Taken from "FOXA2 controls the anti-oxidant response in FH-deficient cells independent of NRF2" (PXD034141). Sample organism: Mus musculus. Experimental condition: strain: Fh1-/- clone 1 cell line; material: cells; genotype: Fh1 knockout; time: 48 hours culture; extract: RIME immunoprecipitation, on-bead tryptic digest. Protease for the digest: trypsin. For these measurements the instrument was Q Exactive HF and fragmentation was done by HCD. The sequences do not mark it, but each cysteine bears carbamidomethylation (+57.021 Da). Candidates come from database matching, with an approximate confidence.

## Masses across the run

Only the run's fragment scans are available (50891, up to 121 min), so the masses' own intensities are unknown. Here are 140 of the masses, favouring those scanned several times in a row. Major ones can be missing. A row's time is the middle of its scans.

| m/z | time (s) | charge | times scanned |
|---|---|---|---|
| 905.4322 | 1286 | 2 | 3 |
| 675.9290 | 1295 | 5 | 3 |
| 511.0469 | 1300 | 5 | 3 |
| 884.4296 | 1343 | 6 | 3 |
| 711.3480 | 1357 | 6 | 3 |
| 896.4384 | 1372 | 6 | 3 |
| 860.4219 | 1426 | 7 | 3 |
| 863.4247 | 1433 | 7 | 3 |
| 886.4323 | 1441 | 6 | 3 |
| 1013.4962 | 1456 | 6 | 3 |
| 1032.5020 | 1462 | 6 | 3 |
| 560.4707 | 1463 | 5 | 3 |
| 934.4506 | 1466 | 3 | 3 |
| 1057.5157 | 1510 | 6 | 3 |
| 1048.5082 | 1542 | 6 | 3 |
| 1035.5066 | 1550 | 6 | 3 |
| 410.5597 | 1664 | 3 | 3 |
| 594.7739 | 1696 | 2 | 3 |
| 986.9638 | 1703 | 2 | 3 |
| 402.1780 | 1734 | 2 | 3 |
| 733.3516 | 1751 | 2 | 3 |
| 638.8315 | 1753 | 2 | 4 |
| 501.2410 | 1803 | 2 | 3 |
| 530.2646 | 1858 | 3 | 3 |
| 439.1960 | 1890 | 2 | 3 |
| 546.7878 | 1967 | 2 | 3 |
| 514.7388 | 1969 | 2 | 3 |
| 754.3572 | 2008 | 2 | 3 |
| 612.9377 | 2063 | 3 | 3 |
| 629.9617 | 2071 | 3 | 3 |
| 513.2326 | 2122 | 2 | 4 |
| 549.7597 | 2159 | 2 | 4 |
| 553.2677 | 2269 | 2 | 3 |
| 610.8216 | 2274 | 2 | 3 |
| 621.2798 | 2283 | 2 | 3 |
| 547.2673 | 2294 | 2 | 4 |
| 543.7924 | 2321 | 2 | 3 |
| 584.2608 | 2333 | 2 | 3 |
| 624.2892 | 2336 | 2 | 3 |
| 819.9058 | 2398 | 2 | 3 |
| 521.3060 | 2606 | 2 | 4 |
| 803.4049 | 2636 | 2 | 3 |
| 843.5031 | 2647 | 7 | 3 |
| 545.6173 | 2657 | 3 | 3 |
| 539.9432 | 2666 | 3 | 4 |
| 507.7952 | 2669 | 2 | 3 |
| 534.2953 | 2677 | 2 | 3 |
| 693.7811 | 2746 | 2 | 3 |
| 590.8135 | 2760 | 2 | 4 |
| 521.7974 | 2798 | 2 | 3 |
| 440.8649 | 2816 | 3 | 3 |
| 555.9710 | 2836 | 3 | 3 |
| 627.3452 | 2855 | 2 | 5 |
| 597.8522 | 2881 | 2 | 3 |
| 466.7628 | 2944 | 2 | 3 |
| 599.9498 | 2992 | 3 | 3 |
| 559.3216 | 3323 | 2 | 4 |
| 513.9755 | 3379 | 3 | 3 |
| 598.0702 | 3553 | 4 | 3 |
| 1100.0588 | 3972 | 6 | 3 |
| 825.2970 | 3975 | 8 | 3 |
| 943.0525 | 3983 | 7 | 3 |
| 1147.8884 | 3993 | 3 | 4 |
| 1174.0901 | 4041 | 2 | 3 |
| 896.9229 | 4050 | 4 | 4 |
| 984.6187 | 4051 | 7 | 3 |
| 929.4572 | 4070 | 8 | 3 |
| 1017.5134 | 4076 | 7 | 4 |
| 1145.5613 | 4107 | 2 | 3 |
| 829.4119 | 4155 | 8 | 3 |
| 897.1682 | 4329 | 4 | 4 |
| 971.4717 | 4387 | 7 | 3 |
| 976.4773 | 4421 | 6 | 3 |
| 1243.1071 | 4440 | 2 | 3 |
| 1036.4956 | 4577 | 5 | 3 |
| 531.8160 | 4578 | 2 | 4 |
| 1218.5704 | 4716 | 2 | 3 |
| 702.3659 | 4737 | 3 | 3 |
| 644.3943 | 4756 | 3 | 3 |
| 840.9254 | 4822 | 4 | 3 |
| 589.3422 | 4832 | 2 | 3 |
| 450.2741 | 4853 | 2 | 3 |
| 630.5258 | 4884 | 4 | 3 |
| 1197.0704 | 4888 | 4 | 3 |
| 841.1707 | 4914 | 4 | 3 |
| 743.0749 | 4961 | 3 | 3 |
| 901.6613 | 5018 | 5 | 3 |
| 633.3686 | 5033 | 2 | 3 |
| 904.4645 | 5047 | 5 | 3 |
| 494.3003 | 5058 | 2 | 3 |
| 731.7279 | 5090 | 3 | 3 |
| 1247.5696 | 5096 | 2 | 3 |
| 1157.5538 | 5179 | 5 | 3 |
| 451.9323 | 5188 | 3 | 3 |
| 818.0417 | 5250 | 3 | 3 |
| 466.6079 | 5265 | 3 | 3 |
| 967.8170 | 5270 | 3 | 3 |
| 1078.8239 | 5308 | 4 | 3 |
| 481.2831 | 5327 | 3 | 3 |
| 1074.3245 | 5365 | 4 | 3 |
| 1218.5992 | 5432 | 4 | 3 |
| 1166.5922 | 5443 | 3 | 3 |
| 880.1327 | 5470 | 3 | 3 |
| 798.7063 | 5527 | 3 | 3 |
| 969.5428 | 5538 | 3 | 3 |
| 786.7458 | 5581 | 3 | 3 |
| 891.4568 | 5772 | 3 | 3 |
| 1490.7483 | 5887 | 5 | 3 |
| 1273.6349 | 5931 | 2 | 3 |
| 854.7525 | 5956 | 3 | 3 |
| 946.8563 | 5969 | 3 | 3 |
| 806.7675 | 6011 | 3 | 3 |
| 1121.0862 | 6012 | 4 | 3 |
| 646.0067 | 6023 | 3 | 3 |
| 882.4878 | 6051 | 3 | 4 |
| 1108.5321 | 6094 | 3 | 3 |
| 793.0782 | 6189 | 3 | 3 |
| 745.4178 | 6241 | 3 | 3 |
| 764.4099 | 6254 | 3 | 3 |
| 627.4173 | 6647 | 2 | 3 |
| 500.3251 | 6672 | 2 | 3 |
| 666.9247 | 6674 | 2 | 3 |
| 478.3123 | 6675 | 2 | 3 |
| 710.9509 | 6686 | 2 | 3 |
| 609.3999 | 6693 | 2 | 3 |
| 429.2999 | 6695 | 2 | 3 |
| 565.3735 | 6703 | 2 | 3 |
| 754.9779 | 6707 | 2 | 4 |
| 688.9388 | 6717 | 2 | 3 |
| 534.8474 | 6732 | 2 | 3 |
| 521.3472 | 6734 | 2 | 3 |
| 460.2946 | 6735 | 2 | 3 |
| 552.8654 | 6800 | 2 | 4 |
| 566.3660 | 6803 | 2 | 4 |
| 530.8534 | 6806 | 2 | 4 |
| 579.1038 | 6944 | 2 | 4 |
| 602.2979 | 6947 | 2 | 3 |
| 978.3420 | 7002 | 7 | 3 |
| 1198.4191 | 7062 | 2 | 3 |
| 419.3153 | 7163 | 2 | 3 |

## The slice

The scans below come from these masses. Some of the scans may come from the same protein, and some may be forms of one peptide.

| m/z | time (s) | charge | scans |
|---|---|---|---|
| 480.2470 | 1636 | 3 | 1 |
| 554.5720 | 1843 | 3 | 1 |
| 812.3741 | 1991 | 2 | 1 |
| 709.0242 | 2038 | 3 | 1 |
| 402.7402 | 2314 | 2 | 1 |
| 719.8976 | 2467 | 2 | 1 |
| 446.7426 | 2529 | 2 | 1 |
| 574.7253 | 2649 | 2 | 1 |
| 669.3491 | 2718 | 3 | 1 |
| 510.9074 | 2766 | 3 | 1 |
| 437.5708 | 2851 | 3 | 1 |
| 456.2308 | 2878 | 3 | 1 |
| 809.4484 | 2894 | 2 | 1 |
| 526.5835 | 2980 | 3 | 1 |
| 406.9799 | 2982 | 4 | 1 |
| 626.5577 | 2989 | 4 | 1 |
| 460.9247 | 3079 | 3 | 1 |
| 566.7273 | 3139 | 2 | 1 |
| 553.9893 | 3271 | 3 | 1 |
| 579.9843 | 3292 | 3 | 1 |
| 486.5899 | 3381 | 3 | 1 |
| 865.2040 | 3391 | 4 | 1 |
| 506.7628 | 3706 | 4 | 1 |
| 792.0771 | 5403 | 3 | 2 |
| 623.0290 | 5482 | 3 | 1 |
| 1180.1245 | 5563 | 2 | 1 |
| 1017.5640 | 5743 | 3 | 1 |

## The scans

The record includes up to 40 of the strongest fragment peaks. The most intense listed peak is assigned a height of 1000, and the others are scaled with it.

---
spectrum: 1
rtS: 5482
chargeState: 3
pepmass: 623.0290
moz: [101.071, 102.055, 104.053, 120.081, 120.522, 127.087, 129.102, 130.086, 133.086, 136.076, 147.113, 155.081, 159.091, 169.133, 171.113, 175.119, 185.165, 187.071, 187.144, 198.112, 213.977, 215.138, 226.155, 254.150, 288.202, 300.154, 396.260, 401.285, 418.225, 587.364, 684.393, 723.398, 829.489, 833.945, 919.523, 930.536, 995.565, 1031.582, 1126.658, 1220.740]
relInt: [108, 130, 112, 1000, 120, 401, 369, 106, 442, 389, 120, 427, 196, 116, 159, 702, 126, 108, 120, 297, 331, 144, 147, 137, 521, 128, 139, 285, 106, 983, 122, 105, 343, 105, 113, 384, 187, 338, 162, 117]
Peak assignments: 175.119 is y1 +R; 288.202 is y2 +L; 401.285 is y3 +L; 587.364 is y4 +W; 829.489 is y5 +K[Glutaryl]; 930.536 is y6 +T; 1031.582 is y7 +T; 155.081 is b2 +GP; 254.150 is b3 +V; 723.398 is b8; 1126.658 is y8-H2O; 919.523 is b10-H2O; 127.087 is a2; 226.155 is a3; 171.113 is int. GL; 187.071 is int. EG; 187.144 is int. LT-CO; 215.138 is int. LT; 300.154 is int. GLE; 102.055 is imm. E; 159.091 is imm. W
Assignment: GPVGLEGLLTTK[Glutaryl]WLLR
Posterior probability: 90%
Source protein: Delta-1-pyrroline-5-carboxylate synthase (Aldh18a1, Q9Z110)

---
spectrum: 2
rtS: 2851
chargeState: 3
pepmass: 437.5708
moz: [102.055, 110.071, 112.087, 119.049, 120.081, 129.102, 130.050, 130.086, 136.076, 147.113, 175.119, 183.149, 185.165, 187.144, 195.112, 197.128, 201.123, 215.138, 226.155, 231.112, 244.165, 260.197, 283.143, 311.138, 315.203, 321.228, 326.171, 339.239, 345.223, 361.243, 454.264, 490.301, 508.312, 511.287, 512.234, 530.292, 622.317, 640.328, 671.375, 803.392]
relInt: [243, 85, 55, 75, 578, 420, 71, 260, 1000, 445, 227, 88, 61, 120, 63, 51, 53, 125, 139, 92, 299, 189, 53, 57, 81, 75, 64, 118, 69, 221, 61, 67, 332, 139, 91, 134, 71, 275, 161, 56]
Peak assignments: 147.113 is y1 +K; 260.197 is y2 +L; 361.243 is y3 +T; 508.312 is y4 +F; 671.375 is y5 +Y; 226.155 is b2 +KP; 339.239 is b3 +L; 454.264 is b4 +D; 511.287 is b5 +G; 640.328 is b6 +E; 803.392 is b7 +Y; 129.102 is y1-H2O; 130.086 is y1-NH3; 490.301 is y4-H2O; 321.228 is b3-H2O; 622.317 is b6-H2O; 187.144 is int. TL-CO; 197.128 is int. TL-H2O; 215.138 is int. TL; 283.143 is int. YF-CO; 311.138 is int. YF; 326.171 is int. PLD; 512.234 is int. PLDGE; 102.055 is imm. E; 120.081 is imm. F; 136.076 is imm. Y
Assignment: KPLDGEYFTLK
Posterior probability: 99%
Source protein: Cellular tumor antigen p53 (Tp53, P02340)

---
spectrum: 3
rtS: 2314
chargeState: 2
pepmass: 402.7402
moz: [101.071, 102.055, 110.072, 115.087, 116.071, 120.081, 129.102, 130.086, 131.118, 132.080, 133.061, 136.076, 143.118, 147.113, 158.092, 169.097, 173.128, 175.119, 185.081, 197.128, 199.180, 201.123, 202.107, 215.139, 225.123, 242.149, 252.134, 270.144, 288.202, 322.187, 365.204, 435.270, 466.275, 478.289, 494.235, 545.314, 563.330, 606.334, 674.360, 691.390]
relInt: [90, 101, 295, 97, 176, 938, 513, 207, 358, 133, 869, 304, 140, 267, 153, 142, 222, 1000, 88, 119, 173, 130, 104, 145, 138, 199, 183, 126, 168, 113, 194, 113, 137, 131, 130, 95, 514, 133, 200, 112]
Peak assignments: 175.119 is y1 +R; 322.187 is y2 +F; 563.330 is y5 +ALG; 691.390 is y6 +Q; 242.149 is b2 +LQ; 158.092 is y1-NH3; 674.360 is y6-NH3; 225.123 is b2-NH3; 101.071 is imm. Q; 120.081 is imm. F
Assignment: LQALGFR
Posterior probability: 90%
Source protein: Fas-activated serine/threonine kinase (Fastk, Q9JIX9)

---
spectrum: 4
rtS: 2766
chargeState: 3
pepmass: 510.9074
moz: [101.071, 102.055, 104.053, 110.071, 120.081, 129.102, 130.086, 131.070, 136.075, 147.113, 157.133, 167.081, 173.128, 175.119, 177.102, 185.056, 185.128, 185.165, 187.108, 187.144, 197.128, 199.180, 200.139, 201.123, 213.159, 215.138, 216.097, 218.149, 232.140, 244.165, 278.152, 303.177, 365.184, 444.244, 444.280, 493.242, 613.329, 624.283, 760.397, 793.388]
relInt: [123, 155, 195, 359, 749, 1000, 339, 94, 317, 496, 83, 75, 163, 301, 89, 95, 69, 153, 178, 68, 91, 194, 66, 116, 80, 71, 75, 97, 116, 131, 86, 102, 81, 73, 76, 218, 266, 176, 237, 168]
Peak assignments: 147.113 is y1 +K; 278.152 is y2 +M; 365.184 is y3 +S; 493.242 is y5 +GA; 624.283 is y6 +M; 613.329 is b5; 760.397 is b6 +F; 129.102 is y1-H2O; 130.086 is y1-NH3; 199.180 is a2; 216.097 is int. GAS; 104.053 is imm. M; 120.081 is imm. F
Assignment: ILRDDFM[Oxidation]MGASMK
Posterior probability: 95%
Source protein: RRP15-like protein (Rrp15, Q9CYX7)

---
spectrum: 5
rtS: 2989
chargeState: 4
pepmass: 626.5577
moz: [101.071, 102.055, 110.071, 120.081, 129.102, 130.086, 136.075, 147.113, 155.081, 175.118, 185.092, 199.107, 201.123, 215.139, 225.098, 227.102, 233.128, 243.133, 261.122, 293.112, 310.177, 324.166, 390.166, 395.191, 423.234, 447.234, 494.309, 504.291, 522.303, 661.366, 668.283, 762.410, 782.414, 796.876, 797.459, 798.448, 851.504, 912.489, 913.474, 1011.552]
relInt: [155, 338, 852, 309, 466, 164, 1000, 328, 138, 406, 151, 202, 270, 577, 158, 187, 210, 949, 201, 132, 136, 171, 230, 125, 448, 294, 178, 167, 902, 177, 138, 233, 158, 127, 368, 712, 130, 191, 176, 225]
Peak assignments: 147.113 is y1 +K; 310.177 is y2 +Y; 447.234 is y3 +H; 661.366 is y5 +TI; 762.410 is y6 +T; 796.876 is y14(2+); 225.098 is b2 +HS; 324.166 is b3 +V; 423.234 is b4 +V; 522.303 is b5 +V; 782.414 is b7 +PY; 129.102 is y1-H2O; 130.086 is y1-NH3; 504.291 is b5-H2O; 494.309 is a5; 199.107 is int. EP-CO; 215.139 is int. TI; 227.102 is int. EP; 233.128 is int. PY-CO; 261.122 is int. PY; 293.112 is int. YE; 390.166 is int. PYE; 395.191 is int. PPEA; 102.055 is imm. E; 110.071 is imm. H; 136.075 is imm. Y
Assignment: HSVVVPYEPPEAGSEYTTIHYK
Posterior probability: 99%
Source protein: Cellular tumor antigen p53 (Tp53, P02340)

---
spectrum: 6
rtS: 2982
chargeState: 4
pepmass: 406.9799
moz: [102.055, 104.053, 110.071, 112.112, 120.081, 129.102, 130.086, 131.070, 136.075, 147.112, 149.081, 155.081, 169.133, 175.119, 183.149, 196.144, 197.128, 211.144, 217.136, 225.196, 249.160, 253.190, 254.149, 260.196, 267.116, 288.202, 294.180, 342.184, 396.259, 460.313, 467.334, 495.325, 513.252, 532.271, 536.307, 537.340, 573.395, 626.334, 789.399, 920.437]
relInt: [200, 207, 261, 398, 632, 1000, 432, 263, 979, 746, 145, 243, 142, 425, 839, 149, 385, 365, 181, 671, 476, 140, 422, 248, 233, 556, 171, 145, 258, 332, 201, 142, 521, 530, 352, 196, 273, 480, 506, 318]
Peak assignments: 175.119 is y1 +R; 513.252 is y4 +SNH; 626.334 is y5 +L; 789.399 is y6 +Y; 920.437 is y7 +M; 396.259 is b4; 495.325 is b5 +V; 467.334 is a5; 254.149 is int. PGV; 342.184 is int. PIM; 104.053 is imm. M; 110.071 is imm. H; 136.075 is imm. Y
Assignment: KIPGVPIMYLSNHR
Posterior probability: 99%
Source protein: rRNA-processing protein FCF1 homolog (Fcf1, Q9CTH6)

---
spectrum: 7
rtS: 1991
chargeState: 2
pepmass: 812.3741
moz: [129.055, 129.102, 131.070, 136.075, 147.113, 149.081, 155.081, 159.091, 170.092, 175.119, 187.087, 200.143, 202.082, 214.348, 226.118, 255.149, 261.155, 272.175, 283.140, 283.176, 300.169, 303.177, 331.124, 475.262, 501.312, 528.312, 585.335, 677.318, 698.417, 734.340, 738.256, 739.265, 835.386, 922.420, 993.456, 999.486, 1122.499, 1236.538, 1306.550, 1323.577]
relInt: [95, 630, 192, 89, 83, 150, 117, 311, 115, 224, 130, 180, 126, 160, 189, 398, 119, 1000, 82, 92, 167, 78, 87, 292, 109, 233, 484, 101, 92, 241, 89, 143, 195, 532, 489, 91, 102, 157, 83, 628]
Peak assignments: 175.119 is y1 +R; 303.177 is y2 +Q; 475.262 is y4 +TA; 677.318 is y6 +SD; 734.340 is y7 +G; 835.386 is y8 +T; 922.420 is y9 +S; 993.456 is y10 +A; 1122.499 is y11 +E; 1236.538 is y12 +N; 1323.577 is y13 +S; 300.169 is b2 +WI; 1306.550 is y13-NH3; 272.175 is a2; 202.082 is int. SN; 331.124 is int. SNE; 159.091 is imm. W
Assignment: WISNEASTGSDTAQR picked at isotope +1
Posterior probability: 99%
Source protein: Coiled-coil domain-containing protein 14 (Ccdc14, Q8K2J4)

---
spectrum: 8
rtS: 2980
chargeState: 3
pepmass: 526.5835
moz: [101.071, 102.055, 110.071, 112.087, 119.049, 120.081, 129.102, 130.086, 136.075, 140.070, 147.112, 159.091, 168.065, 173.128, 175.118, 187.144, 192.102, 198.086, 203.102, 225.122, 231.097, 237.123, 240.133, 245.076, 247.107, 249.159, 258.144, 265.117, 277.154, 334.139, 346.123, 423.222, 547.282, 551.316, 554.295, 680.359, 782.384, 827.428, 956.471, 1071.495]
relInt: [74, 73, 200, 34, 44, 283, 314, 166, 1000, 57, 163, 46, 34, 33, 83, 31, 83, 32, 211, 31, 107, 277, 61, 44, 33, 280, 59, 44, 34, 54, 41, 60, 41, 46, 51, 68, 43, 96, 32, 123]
Peak assignments: 147.112 is y1 +K; 423.222 is y3 +FE; 551.316 is y4 +K; 680.359 is y5 +E; 827.428 is y6 +F; 956.471 is y7 +E; 1071.495 is y8 +D; 277.154 is b2 +LY; 129.102 is y1-H2O; 130.086 is y1-NH3; 258.144 is y2-H2O; 249.159 is a2; 203.102 is int. TE-CO; 231.097 is int. TE; 237.123 is int. YT-CO; 245.076 is int. ED; 247.107 is int. YT-H2O; 265.117 is int. YT; 346.123 is int. TED; 102.055 is imm. E; 120.081 is imm. F; 136.075 is imm. Y
Assignment: LYTEDEFEKFEK
Posterior probability: 99%
Source protein: ATP-dependent RNA helicase DHX33 (Dhx33, Q80VY9)

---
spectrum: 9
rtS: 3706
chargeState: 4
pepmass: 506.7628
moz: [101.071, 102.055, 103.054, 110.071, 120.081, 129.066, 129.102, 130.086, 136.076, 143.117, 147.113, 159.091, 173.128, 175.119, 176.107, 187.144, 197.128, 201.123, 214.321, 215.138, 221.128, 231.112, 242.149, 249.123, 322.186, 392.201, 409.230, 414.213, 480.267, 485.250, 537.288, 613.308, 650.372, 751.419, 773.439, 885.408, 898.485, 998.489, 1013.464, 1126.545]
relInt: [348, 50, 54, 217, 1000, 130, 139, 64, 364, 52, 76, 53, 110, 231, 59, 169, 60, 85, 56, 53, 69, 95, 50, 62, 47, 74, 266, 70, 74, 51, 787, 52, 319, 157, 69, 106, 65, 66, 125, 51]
Peak assignments: 175.119 is y1 +R; 409.230 is y3 +PH; 480.267 is y4 +A; 537.288 is y5 +G; 650.372 is y6 +L; 751.419 is y7 +T; 898.485 is y8 +F; 129.066 is b2 +GA; 613.308 is b6; 1013.464 is b10; 1126.545 is b11 +L; 392.201 is y3-NH3; 101.071 is a2; 187.144 is int. TL-CO; 197.128 is int. TL-H2O; 215.138 is int. TL; 221.128 is int. FT-CO; 231.112 is int. FT-H2O; 242.149 is int. LGA; 249.123 is int. FT; 322.186 is int. IHA; 414.213 is int. YIH; 485.250 is int. AYIH; 110.071 is imm. H; 120.081 is imm. F; 136.076 is imm. Y
Assignment: GAYIHALDN[Deamidated]GLFTLGAPHR
Posterior probability: 90%
Source protein: Protein FRG1 (Frg1, P97376)

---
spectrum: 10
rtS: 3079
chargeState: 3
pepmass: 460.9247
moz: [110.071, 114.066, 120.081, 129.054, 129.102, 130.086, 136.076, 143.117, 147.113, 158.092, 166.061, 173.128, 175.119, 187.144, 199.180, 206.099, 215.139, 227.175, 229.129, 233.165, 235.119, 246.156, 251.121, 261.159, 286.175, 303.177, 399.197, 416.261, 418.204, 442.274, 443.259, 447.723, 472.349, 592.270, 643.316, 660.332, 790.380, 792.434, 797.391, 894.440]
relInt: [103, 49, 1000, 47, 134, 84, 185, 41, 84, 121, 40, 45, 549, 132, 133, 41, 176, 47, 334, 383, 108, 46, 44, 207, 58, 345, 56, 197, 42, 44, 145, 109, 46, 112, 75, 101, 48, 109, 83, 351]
Peak assignments: 175.119 is y1 +R; 303.177 is y2 +Q; 418.204 is y3 +D; 660.332 is y4 +K[Glutaryl]; 797.391 is y5 +H; 399.197 is y5(2+); 894.440 is y6 +P; 447.723 is y6(2+); 261.159 is b2 +LF; 158.092 is y1-NH3; 233.165 is a2; 199.180 is int. LL-CO; 227.175 is int. LL; 235.119 is int. PH; 592.270 is int. PHK[Glutaryl]D; 110.071 is imm. H; 120.081 is imm. F
Assignment: LFLLPHK[Glutaryl]DQR
Posterior probability: 90%
Source protein: FACT complex subunit SSRP1 (Ssrp1, Q08943)

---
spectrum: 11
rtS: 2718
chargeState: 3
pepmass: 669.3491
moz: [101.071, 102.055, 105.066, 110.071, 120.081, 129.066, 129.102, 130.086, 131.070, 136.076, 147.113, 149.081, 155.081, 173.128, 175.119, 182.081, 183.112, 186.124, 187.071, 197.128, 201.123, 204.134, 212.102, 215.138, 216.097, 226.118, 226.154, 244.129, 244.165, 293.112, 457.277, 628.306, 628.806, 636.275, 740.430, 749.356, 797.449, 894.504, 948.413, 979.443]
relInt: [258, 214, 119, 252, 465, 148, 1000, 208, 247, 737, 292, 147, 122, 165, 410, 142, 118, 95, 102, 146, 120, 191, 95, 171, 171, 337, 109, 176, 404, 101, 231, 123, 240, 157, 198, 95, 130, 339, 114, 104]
Peak assignments: 147.113 is y1 +K; 204.134 is y2 +G; 457.277 is y5 +GPV; 740.430 is y8 +PSV; 797.449 is y9 +G; 894.504 is y10 +P; 244.129 is b3 +AAT; 129.102 is y1-H2O; 130.086 is y1-NH3; 186.124 is y2-H2O; 226.118 is b3-H2O; 101.071 is imm. Q; 102.055 is imm. E
Assignment: AATLPNTEGEQPGPSVGPVGK
Posterior probability: 90%
Source protein: Nitric oxide synthase-interacting protein (Nosip, Q9D6T0)

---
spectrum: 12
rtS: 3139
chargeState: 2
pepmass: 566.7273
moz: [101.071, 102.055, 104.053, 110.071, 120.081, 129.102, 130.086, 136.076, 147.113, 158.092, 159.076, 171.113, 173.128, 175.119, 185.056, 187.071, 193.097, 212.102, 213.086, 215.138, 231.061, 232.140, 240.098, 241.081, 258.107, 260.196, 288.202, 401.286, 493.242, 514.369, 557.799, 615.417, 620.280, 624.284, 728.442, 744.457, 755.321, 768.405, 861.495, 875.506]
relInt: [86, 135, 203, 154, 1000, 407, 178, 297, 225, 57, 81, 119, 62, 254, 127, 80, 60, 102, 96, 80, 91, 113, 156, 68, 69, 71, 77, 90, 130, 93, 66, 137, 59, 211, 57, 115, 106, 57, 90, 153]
Relative to scan 4, the neutral mass is about 398.26 Da lighter. Shared peaks include that scan's y1, y5 and y6.
Peak assignments: 147.113 is y1 +K; 493.242 is y5; 624.284 is y6 +M; 755.321 is y7 +M; 231.061 is b2 +DD; 129.102 is y1-H2O; 130.086 is y1-NH3; 104.053 is imm. M; 120.081 is imm. F
Assignment: DDFMMGASMK
Posterior probability: 99%
Source protein: RRP15-like protein (Rrp15, Q9CYX7)

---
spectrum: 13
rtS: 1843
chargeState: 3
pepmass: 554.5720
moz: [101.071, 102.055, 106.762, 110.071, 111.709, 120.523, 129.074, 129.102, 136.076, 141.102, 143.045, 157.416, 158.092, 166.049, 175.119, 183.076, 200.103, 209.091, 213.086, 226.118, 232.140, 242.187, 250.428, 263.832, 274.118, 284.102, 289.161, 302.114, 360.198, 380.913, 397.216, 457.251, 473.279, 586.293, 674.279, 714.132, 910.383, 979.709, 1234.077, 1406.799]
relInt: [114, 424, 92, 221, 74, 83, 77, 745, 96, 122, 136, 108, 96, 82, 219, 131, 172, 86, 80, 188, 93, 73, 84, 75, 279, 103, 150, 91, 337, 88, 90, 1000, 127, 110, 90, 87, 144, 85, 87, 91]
Peak assignments: 175.119 is y1 +R; 232.140 is y2 +G; 289.161 is y3 +G; 360.198 is y4 +A; 457.251 is y5 +P; 586.293 is y6 +E; 302.114 is b2 +DW; 674.279 is b5 +DKE; 158.092 is y1-NH3; 284.102 is b2-H2O; 274.118 is a2; 226.118 is int. PAG; 102.055 is imm. E
Assignment: DWDKESEGEEPAGGR
Posterior probability: 99%
Source protein: RRP15-like protein (Rrp15, Q9CYX7)

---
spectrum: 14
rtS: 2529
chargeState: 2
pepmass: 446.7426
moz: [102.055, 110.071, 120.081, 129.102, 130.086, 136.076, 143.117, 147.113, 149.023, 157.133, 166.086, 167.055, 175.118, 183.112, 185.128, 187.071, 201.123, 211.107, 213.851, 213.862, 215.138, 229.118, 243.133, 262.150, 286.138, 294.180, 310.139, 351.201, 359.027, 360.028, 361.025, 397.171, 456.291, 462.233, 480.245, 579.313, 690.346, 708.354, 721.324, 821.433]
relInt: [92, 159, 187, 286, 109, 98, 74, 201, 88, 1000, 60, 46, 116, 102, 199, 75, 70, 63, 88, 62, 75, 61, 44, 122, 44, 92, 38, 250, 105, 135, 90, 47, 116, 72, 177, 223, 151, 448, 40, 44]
Peak assignments: 147.113 is y1 +K; 294.180 is y2 +F; 351.201 is y3 +G; 480.245 is y4 +E; 579.313 is y5 +V; 708.354 is y6 +E; 821.433 is y7 +L; 185.128 is b2 +AL; 129.102 is y1-H2O; 130.086 is y1-NH3; 462.233 is y4-H2O; 690.346 is y6-H2O; 157.133 is a2; 187.071 is int. EG; 201.123 is int. EV-CO; 211.107 is int. EV-H2O; 215.138 is int. LE-CO; 229.118 is int. EV; 243.133 is int. LE; 286.138 is int. VEG; 102.055 is imm. E; 120.081 is imm. F
Assignment: ALEVEGFK
Posterior probability: 99%
Source protein: Coiled-coil domain-containing protein 77 (Ccdc77, Q9CZH8)

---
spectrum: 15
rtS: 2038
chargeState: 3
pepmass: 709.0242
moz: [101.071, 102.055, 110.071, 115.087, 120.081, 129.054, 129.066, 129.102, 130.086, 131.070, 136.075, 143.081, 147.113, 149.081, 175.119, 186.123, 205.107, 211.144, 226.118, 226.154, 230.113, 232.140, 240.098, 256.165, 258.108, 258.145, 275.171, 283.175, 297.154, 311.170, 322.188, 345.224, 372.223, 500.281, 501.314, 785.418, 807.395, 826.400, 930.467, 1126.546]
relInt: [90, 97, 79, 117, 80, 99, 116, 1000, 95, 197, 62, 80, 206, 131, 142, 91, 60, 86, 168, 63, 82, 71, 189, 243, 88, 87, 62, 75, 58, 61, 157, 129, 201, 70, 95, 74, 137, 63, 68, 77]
Peak assignments: 147.113 is y1 +K; 275.171 is y2 +Q; 500.281 is y4 +PQ; 785.418 is y6 +RE; 1126.546 is y9 +PED; 143.081 is b2 +AA; 256.165 is b3 +L; 129.102 is y1-H2O; 130.086 is y1-NH3; 258.145 is y2-NH3; 115.087 is a2; 101.071 is imm. Q; 102.055 is imm. E
Assignment: AALLTQQADSPEDREPQQK
Posterior probability: 90%
Source protein: Zinc phosphodiesterase ELAC protein 2 (Elac2, Q80Y81)

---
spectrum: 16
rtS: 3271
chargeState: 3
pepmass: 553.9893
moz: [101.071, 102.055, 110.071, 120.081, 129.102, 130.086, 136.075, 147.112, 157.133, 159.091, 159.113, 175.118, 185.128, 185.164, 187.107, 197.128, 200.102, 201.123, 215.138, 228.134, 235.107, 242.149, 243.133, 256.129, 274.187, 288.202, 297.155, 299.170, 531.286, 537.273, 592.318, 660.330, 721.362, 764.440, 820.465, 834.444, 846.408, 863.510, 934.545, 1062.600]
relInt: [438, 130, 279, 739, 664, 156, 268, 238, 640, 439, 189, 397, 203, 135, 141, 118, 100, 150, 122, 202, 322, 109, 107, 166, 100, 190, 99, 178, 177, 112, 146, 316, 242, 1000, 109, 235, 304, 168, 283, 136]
Peak assignments: 175.118 is y1 +R; 288.202 is y2 +L; 764.440 is y6; 863.510 is y7 +V; 934.545 is y8 +A; 1062.600 is y9 +Q; 185.128 is b2 +AL; 537.273 is y4-NH3; 157.133 is a2; 299.170 is int. VQA; 101.071 is imm. Q; 102.055 is imm. E; 110.071 is imm. H
Assignment: ALQSVVQAVPLHELR
Posterior probability: 99%
Source protein: 26S proteasome non-ATPase regulatory subunit 5 (Psmd5, Q8BJY1)

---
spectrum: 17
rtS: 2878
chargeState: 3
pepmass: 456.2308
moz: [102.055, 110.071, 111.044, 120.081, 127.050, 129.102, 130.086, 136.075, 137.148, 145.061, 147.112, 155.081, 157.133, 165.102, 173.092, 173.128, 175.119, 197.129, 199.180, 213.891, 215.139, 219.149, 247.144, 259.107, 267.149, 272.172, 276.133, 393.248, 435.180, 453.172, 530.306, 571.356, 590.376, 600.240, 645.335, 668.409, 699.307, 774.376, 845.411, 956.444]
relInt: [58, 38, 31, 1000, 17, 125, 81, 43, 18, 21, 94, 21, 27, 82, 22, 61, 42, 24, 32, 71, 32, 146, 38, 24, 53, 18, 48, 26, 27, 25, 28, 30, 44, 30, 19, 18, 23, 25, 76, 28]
Peak assignments: 147.112 is y1 +K; 393.248 is y3 +FV; 197.129 is y3(2+); 530.306 is y4 +H; 645.335 is y5 +D; 774.376 is y6 +E; 845.411 is y7 +A; 247.144 is b2 +VF; 129.102 is y1-H2O; 130.086 is y1-NH3; 219.149 is a2; 276.133 is int. FQ; 453.172 is int. AEDH; 102.055 is imm. E; 110.071 is imm. H; 120.081 is imm. F
Assignment: VFFQAEDHFVK
Posterior probability: 99%
Source protein: Activator of basal transcription 1 (Abt1, Q9QYL7)

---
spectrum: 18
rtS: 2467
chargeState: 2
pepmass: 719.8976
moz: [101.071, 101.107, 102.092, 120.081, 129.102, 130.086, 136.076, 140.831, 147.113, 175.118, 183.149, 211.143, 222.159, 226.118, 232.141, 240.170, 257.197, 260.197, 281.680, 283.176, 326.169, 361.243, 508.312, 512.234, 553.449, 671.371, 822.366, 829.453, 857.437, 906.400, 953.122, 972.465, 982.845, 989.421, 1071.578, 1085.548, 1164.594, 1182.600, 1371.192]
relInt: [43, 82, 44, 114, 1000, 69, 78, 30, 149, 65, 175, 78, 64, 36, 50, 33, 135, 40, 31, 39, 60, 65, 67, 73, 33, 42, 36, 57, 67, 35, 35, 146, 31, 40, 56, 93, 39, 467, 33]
Compared with scan 2, the neutral mass is about 128.09 Da heavier. Shared peaks include scan 2's y1, y2, y3, y4 and y5.
Peak assignments: 147.113 is y1 +K; 260.197 is y2 +L; 361.243 is y3 +T; 508.312 is y4 +F; 671.371 is y5 +Y; 857.437 is y7 +GE; 972.465 is y8 +D; 1085.548 is y9 +L; 1182.600 is y10 +P; 257.197 is b2 +KK; 129.102 is y1-H2O; 130.086 is y1-NH3; 1164.594 is y10-H2O; 240.170 is b2-NH3; 101.107 is a1; 183.149 is int. PL-CO; 211.143 is int. PL; 326.169 is int. PLD; 512.234 is int. PLDGE; 120.081 is imm. F; 136.076 is imm. Y
Assignment: KKPLDGEYFTLK
Posterior probability: 99%
Source protein: Cellular tumor antigen p53 (Tp53, P02340)

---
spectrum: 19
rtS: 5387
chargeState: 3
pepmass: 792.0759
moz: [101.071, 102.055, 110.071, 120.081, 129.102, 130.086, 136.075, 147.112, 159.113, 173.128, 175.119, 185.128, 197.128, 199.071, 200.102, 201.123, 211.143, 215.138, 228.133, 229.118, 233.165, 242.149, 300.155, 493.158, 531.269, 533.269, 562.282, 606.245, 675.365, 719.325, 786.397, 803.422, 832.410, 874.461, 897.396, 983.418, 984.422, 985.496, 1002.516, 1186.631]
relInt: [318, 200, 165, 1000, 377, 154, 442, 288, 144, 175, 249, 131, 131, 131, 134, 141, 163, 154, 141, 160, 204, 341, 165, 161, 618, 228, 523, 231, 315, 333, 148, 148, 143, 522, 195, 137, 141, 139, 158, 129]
Peak assignments: 147.112 is y1 +K; 562.282 is y5; 675.365 is y6 +L; 803.422 is y7 +Q; 874.461 is y8 +A; 1002.516 is y9 +Q; 1186.631 is y11 +AL; 493.158 is b4; 606.245 is b5 +L; 719.325 is b6 +L; 832.410 is b7 +L; 129.102 is y1-H2O; 130.086 is y1-NH3; 985.496 is y9-NH3; 199.071 is b2-H2O; 786.397 is precursor-NH3(3+); 300.155 is int. VEA; 101.071 is imm. Q; 102.055 is imm. E
Assignment: DTEM[Oxidation]LLLQVEALQAQLGEQTK
Posterior probability: 99%
Source protein: Coiled-coil domain-containing protein 77 (Ccdc77, Q9CZH8)

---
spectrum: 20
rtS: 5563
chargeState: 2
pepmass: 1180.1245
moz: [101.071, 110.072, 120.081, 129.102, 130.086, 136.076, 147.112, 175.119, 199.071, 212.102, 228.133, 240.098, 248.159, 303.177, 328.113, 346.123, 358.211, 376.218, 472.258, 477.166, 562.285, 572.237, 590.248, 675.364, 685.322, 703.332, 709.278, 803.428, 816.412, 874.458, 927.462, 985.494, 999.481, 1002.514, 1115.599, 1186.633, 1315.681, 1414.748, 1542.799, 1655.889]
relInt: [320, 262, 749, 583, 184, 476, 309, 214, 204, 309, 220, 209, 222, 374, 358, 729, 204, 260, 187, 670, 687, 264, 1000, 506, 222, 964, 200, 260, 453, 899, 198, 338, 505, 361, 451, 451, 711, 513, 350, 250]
Peak assignments: 147.112 is y1 +K; 248.159 is y2 +T; 376.218 is y3 +Q; 562.285 is y5 +GE; 675.364 is y6 +L; 803.428 is y7 +Q; 874.458 is y8 +A; 1002.514 is y9 +Q; 1115.599 is y10 +L; 1186.633 is y11 +A; 1315.681 is y12 +E; 1414.748 is y13 +V; 1542.799 is y14 +Q; 1655.889 is y15 +L; 346.123 is b3 +DTE; 477.166 is b4 +M; 590.248 is b5 +L; 703.332 is b6 +L; 816.412 is b7 +L; 129.102 is y1-H2O; 130.086 is y1-NH3; 358.211 is y3-H2O; 985.494 is y9-NH3; 199.071 is b2-H2O; 328.113 is b3-H2O; 572.237 is b5-H2O; 685.322 is b6-H2O; 228.133 is int. QV; 101.071 is imm. Q
Assignment: DTEMLLLQVEALQAQLGEQTK picked at isotope +1
Posterior probability: 99%
Source protein: Coiled-coil domain-containing protein 77 (Ccdc77, Q9CZH8)

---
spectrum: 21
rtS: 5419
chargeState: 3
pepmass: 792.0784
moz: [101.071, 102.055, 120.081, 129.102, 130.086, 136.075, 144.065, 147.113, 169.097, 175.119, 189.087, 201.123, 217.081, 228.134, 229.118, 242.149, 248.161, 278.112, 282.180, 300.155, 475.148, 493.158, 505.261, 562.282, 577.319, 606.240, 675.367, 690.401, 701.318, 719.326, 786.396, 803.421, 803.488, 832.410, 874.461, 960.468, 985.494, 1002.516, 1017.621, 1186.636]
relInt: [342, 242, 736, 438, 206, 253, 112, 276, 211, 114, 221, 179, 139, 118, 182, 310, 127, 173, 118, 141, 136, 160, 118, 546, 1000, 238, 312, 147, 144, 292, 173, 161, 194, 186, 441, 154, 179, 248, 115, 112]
Same precursor as scan 19. Recurring here: scan 19's b7, y1, y5, y6, y7, y8, y9 and y11.
Peak assignments: 147.113 is y1 +K; 248.161 is y2 +T; 505.261 is y4 +EQ; 562.282 is y5 +G; 675.367 is y6 +L; 803.421 is y7 +Q; 874.461 is y8 +A; 1002.516 is y9 +Q; 1186.636 is y11 +AL; 217.081 is b2 +DT; 493.158 is b4 +EM[Oxidation]; 606.240 is b5 +L; 719.326 is b6 +L; 832.410 is b7 +L; 960.468 is b8 +Q; 129.102 is y1-H2O; 130.086 is y1-NH3; 985.494 is y9-NH3; 475.148 is b4-H2O; 701.318 is b6-H2O; 189.087 is a2; 786.396 is precursor-NH3(3+); 201.123 is int. VE-CO; 228.134 is int. QV; 229.118 is int. VE; 242.149 is int. LQ; 300.155 is int. VEA; 101.071 is imm. Q; 102.055 is imm. E
Assignment: DTEM[Oxidation]LLLQVEALQAQLGEQTK
Posterior probability: 99%
Source protein: Coiled-coil domain-containing protein 77 (Ccdc77, Q9CZH8)

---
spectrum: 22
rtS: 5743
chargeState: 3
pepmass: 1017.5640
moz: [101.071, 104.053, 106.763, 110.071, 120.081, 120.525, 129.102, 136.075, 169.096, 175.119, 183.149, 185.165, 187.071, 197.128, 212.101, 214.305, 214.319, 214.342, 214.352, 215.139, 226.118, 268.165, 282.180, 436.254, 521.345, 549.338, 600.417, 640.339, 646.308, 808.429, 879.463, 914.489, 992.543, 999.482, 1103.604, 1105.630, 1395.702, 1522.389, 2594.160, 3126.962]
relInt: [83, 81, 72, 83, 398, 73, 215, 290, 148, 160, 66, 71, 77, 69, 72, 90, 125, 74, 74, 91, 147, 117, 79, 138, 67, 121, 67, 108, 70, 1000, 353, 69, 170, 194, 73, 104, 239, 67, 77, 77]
Peak assignments: 175.119 is y1 +R; 640.339 is y6; 808.429 is y8 +PA; 879.463 is y9 +A; 992.543 is y10 +L; 1105.630 is y11 +L; 169.096 is b2 +AP; 1103.604 is b11; 1395.702 is b13 +YE; 226.118 is int. PQ; 268.165 is int. PLG; 282.180 is int. PAL; 436.254 is int. PLGPA; 549.338 is int. PLGPAL; 101.071 is imm. Q; 136.075 is imm. Y
Assignment: APQPPDLSLLAYEPLGPALLLAPAPAPAER picked at isotope +2
Posterior probability: 90%
Source protein: Zinc finger protein 219 (Znf219, Q6IQX8)

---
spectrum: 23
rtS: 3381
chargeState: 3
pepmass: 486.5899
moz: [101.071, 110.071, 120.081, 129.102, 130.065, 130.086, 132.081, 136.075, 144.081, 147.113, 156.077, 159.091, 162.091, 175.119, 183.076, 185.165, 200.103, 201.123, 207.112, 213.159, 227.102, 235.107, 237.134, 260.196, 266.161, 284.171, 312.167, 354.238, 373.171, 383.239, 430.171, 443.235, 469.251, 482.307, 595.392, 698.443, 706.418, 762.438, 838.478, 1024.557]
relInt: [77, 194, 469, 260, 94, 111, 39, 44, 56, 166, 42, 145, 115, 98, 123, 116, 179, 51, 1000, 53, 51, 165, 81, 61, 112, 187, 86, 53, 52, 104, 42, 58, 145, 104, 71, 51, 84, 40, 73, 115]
Peak assignments: 147.113 is y1 +K; 284.171 is y2 +H; 383.239 is y3 +V; 482.307 is y4 +V; 595.392 is y5 +L; 838.478 is y7 +DQ; 1024.557 is y8 +W; 235.107 is b2 +SF; 129.102 is y1-H2O; 130.086 is y1-NH3; 266.161 is y2-H2O; 706.418 is y6-NH3; 207.112 is a2; 185.165 is int. LV-CO; 200.103 is int. AQ; 213.159 is int. LV; 237.134 is int. VH; 430.171 is int. QWD; 101.071 is imm. Q; 110.071 is imm. H; 120.081 is imm. F; 159.091 is imm. W
Assignment: SFAQWDQLVVHK
Posterior probability: 99%
Source protein: DNA-binding protein REPIN1 (Repin1, Q5U4E2)

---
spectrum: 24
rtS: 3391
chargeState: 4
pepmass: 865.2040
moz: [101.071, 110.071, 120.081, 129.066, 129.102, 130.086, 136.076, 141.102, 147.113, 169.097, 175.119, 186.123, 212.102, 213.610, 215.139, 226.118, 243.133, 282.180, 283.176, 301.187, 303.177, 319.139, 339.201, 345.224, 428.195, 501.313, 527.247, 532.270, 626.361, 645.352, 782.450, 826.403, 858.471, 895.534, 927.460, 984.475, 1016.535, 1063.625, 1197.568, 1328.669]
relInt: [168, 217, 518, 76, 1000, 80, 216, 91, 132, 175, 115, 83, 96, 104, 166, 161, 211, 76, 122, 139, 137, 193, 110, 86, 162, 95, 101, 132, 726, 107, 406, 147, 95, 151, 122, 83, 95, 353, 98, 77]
Peak assignments: 175.119 is y1 +R; 626.361 is y6; 782.450 is y8 +GV; 895.534 is y9 +L; 1063.625 is y11 +PA; 243.133 is b2 +LE; 1197.568 is b23(2+); 215.139 is a2; 282.180 is int. PAL; 339.201 is int. PALG; 428.195 is int. PMAQ; 101.071 is imm. Q; 110.071 is imm. H
Assignment: LEVSAQAAPHPESHQIAAEPMAQPALGVPLGSPR picked at isotope +1
Posterior probability: 50%
Source protein: DNA-binding protein REPIN1 (Repin1, Q5U4E2), if the peptide is right

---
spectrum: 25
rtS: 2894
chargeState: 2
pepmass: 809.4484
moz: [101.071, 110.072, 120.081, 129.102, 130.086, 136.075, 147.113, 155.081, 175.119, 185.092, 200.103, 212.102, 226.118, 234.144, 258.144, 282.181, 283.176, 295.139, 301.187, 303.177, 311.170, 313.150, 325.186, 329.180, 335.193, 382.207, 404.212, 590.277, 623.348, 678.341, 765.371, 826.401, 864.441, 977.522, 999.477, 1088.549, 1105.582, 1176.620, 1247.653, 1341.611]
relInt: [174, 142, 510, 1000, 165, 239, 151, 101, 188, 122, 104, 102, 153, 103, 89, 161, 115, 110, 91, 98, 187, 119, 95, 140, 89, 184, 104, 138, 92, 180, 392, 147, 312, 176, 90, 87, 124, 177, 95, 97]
Peak assignments: 147.113 is y1 +K; 234.144 is y2 +S; 335.193 is y3 +T; 678.341 is y7; 765.371 is y8 +S; 864.441 is y9 +V; 977.522 is y10 +L; 1105.582 is y11 +Q; 1176.620 is y12 +A; 1247.653 is y13 +A; 129.102 is y1-H2O; 130.086 is y1-NH3; 1088.549 is y11-NH3; 282.181 is b3-H2O; 623.348 is b7-H2O; 258.144 is int. SVA; 329.180 is int. SVAA; 101.071 is imm. Q
Assignment: LSVAAAQLVSGSAQTSK
Posterior probability: 90%
Source protein: Coiled-coil domain-containing protein 14 (Ccdc14, Q8K2J4)

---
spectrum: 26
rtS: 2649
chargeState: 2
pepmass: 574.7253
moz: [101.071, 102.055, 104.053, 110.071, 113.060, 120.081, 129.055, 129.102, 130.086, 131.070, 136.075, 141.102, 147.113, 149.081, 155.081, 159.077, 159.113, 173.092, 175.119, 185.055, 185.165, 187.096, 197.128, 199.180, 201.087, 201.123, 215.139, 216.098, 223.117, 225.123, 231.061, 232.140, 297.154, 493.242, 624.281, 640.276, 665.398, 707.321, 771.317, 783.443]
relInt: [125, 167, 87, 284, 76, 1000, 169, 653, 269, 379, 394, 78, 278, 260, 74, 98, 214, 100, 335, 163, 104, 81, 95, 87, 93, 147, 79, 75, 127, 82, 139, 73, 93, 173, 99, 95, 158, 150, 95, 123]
Against scan 12, the neutral mass is about 16.00 Da heavier. Recurring here: that scan's b2, y1, y5 and y6. Shifted by that mass: scan 12's y7 to 771.317.
Peak assignments: 147.113 is y1 +K; 493.242 is y5; 624.281 is y6 +M; 771.317 is y7 +M[Oxidation]; 231.061 is b2 +DD; 129.102 is y1-H2O; 130.086 is y1-NH3; 707.321 is y7-CH4SO; 216.098 is int. GAS; 104.053 is imm. M; 120.081 is imm. F
Assignment: DDFM[Oxidation]MGASMK
Posterior probability: 50%
Lower-ranked matches: DDFMM[Oxidation]GASMK, 45%
The peaks do not settle the modification site.
Source protein: RRP15-like protein (Rrp15, Q9CYX7)

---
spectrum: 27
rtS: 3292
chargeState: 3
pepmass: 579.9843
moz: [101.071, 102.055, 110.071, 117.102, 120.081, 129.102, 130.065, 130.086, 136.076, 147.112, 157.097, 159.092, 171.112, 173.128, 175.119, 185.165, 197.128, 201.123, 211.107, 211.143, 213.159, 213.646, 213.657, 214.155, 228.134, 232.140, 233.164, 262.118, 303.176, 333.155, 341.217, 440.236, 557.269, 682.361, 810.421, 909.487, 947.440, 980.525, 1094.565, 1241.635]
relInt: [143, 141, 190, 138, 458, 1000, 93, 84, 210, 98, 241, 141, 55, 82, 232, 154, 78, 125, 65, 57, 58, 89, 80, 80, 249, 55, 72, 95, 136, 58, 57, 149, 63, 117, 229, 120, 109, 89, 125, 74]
Peak assignments: 175.119 is y1 +R; 303.176 is y2 +Q; 440.236 is y3 +H; 682.361 is y4 +K[Glutaryl]; 810.421 is y5 +Q; 909.487 is y6 +V; 980.525 is y7 +A; 1094.565 is y8 +N; 1241.635 is y9 +F; 157.097 is b2 +GV; 129.102 is a2; 171.112 is int. AV; 228.134 is int. VQ; 262.118 is int. FN; 333.155 is int. FNA; 341.217 is int. VQL; 101.071 is imm. Q; 110.071 is imm. H; 120.081 is imm. F
Assignment: GVVQLFNAVQK[Glutaryl]HQR
Posterior probability: 90%
Source protein: RRP15-like protein (Rrp15, Q9CYX7)

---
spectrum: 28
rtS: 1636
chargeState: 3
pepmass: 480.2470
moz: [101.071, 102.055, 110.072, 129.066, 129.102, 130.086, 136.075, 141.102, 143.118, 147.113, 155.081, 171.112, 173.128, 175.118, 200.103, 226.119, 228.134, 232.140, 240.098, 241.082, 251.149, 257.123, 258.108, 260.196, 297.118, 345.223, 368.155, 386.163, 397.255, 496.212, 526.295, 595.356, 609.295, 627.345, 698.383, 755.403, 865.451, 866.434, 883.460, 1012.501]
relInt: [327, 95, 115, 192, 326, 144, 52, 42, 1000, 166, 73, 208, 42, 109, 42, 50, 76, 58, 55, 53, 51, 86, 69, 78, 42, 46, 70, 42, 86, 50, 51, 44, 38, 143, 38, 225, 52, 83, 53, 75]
Peak assignments: 147.113 is y1 +K; 260.196 is y2 +I; 397.255 is y3 +H; 526.295 is y4 +E; 627.345 is y5 +T; 698.383 is y6 +A; 755.403 is y7 +G; 883.460 is y8 +Q; 1012.501 is y9 +E; 171.112 is b2 +GL; 228.134 is b3 +G; 129.102 is y1-H2O; 130.086 is y1-NH3; 865.451 is y8-H2O; 866.434 is y8-NH3; 143.118 is a2; 129.066 is int. GA; 200.103 is int. AQ; 240.098 is int. QE-H2O; 251.149 is int. HI; 257.123 is int. GAQ; 258.108 is int. QE; 368.155 is int. TEH; 386.163 is int. QEQ; 101.071 is imm. Q; 102.055 is imm. E; 110.072 is imm. H
Assignment: GLGAQEQGATEHIK
Posterior probability: 99%
Source protein: PIN2/TERF1-interacting telomerase inhibitor 1 (Pinx1, Q9CZX5)

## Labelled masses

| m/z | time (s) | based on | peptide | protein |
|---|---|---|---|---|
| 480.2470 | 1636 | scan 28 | GLGAQEQGATEHIK | Pinx1 |
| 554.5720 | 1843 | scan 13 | DWDKESEGEEPAGGR | Rrp15 |
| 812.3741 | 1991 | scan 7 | WISNEASTGSDTAQR picked at isotope +1 | Ccdc14 |
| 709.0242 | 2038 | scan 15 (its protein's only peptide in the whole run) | AALLTQQADSPEDREPQQK | Elac2 (rests on one peptide) |
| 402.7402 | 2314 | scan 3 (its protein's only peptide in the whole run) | LQALGFR | Fastk (rests on one peptide) |
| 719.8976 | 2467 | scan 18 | KKPLDGEYFTLK | Tp53 |
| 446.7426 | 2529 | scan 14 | ALEVEGFK | Ccdc77 |
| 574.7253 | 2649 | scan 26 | DDFM[Oxidation]MGASMK (site uncertain) | Rrp15 |
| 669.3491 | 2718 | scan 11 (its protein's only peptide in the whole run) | AATLPNTEGEQPGPSVGPVGK | Nosip (rests on one peptide) |
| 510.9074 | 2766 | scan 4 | ILRDDFM[Oxidation]MGASMK | Rrp15 |
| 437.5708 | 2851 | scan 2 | KPLDGEYFTLK | Tp53 |
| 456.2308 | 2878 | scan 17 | VFFQAEDHFVK | Abt1 |
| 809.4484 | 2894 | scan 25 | LSVAAAQLVSGSAQTSK | Ccdc14 |
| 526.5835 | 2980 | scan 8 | LYTEDEFEKFEK | Dhx33 |
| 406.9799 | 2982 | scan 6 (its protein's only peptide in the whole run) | KIPGVPIMYLSNHR | Fcf1 (rests on one peptide) |
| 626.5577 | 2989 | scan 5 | HSVVVPYEPPEAGSEYTTIHYK | Tp53 |
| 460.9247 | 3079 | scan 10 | LFLLPHK[Glutaryl]DQR | Ssrp1 |
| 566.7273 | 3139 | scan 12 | DDFMMGASMK | Rrp15 |
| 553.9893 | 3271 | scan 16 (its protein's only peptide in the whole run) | ALQSVVQAVPLHELR | Psmd5 (rests on one peptide) |
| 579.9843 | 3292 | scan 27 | GVVQLFNAVQK[Glutaryl]HQR | Rrp15 |
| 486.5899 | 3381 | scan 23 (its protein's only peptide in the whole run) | SFAQWDQLVVHK | Repin1 (rests on one peptide) |
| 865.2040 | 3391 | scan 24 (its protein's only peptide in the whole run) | LEVSAQAAPHPESHQIAAEPMAQPALGVPLGSPR picked at isotope +1 (uncertain) | Repin1, if the peptide is right (rests on one peptide) |
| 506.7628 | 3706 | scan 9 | GAYIHALDN[Deamidated]GLFTLGAPHR | Frg1 |
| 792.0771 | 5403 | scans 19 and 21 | DTEM[Oxidation]LLLQVEALQAQLGEQTK | Ccdc77 |
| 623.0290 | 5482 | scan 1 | GPVGLEGLLTTK[Glutaryl]WLLR | Aldh18a1 |
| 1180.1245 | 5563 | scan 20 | DTEMLLLQVEALQAQLGEQTK picked at isotope +1 | Ccdc77 |
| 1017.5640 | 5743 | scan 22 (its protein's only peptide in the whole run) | APQPPDLSLLAYEPLGPALLLAPAPAPAER picked at isotope +2 | Znf219 (rests on one peptide) |

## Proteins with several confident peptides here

- Scans 2, 5 and 18: 3 peptides of Cellular tumor antigen p53 (Tp53, P02340). These scans cover residues 211-232 and 317-328 of its 390 residues.
- Scans 4, 12, 13, 26 and 27: 4 peptides of RRP15-like protein (Rrp15, Q9CYX7). These scans cover residues 169-182 and 247-274 of its 281 residues.
- Scans 7 and 25: 2 peptides of Coiled-coil domain-containing protein 14 (Ccdc14, Q8K2J4). These scans cover residues 171-185 and 786-802 of its 934 residues.
- Scans 14, 19, 20 and 21: 2 peptides of Coiled-coil domain-containing protein 77 (Ccdc77, Q9CZH8). These scans cover residues 217-237 and 414-421 of its 489 residues.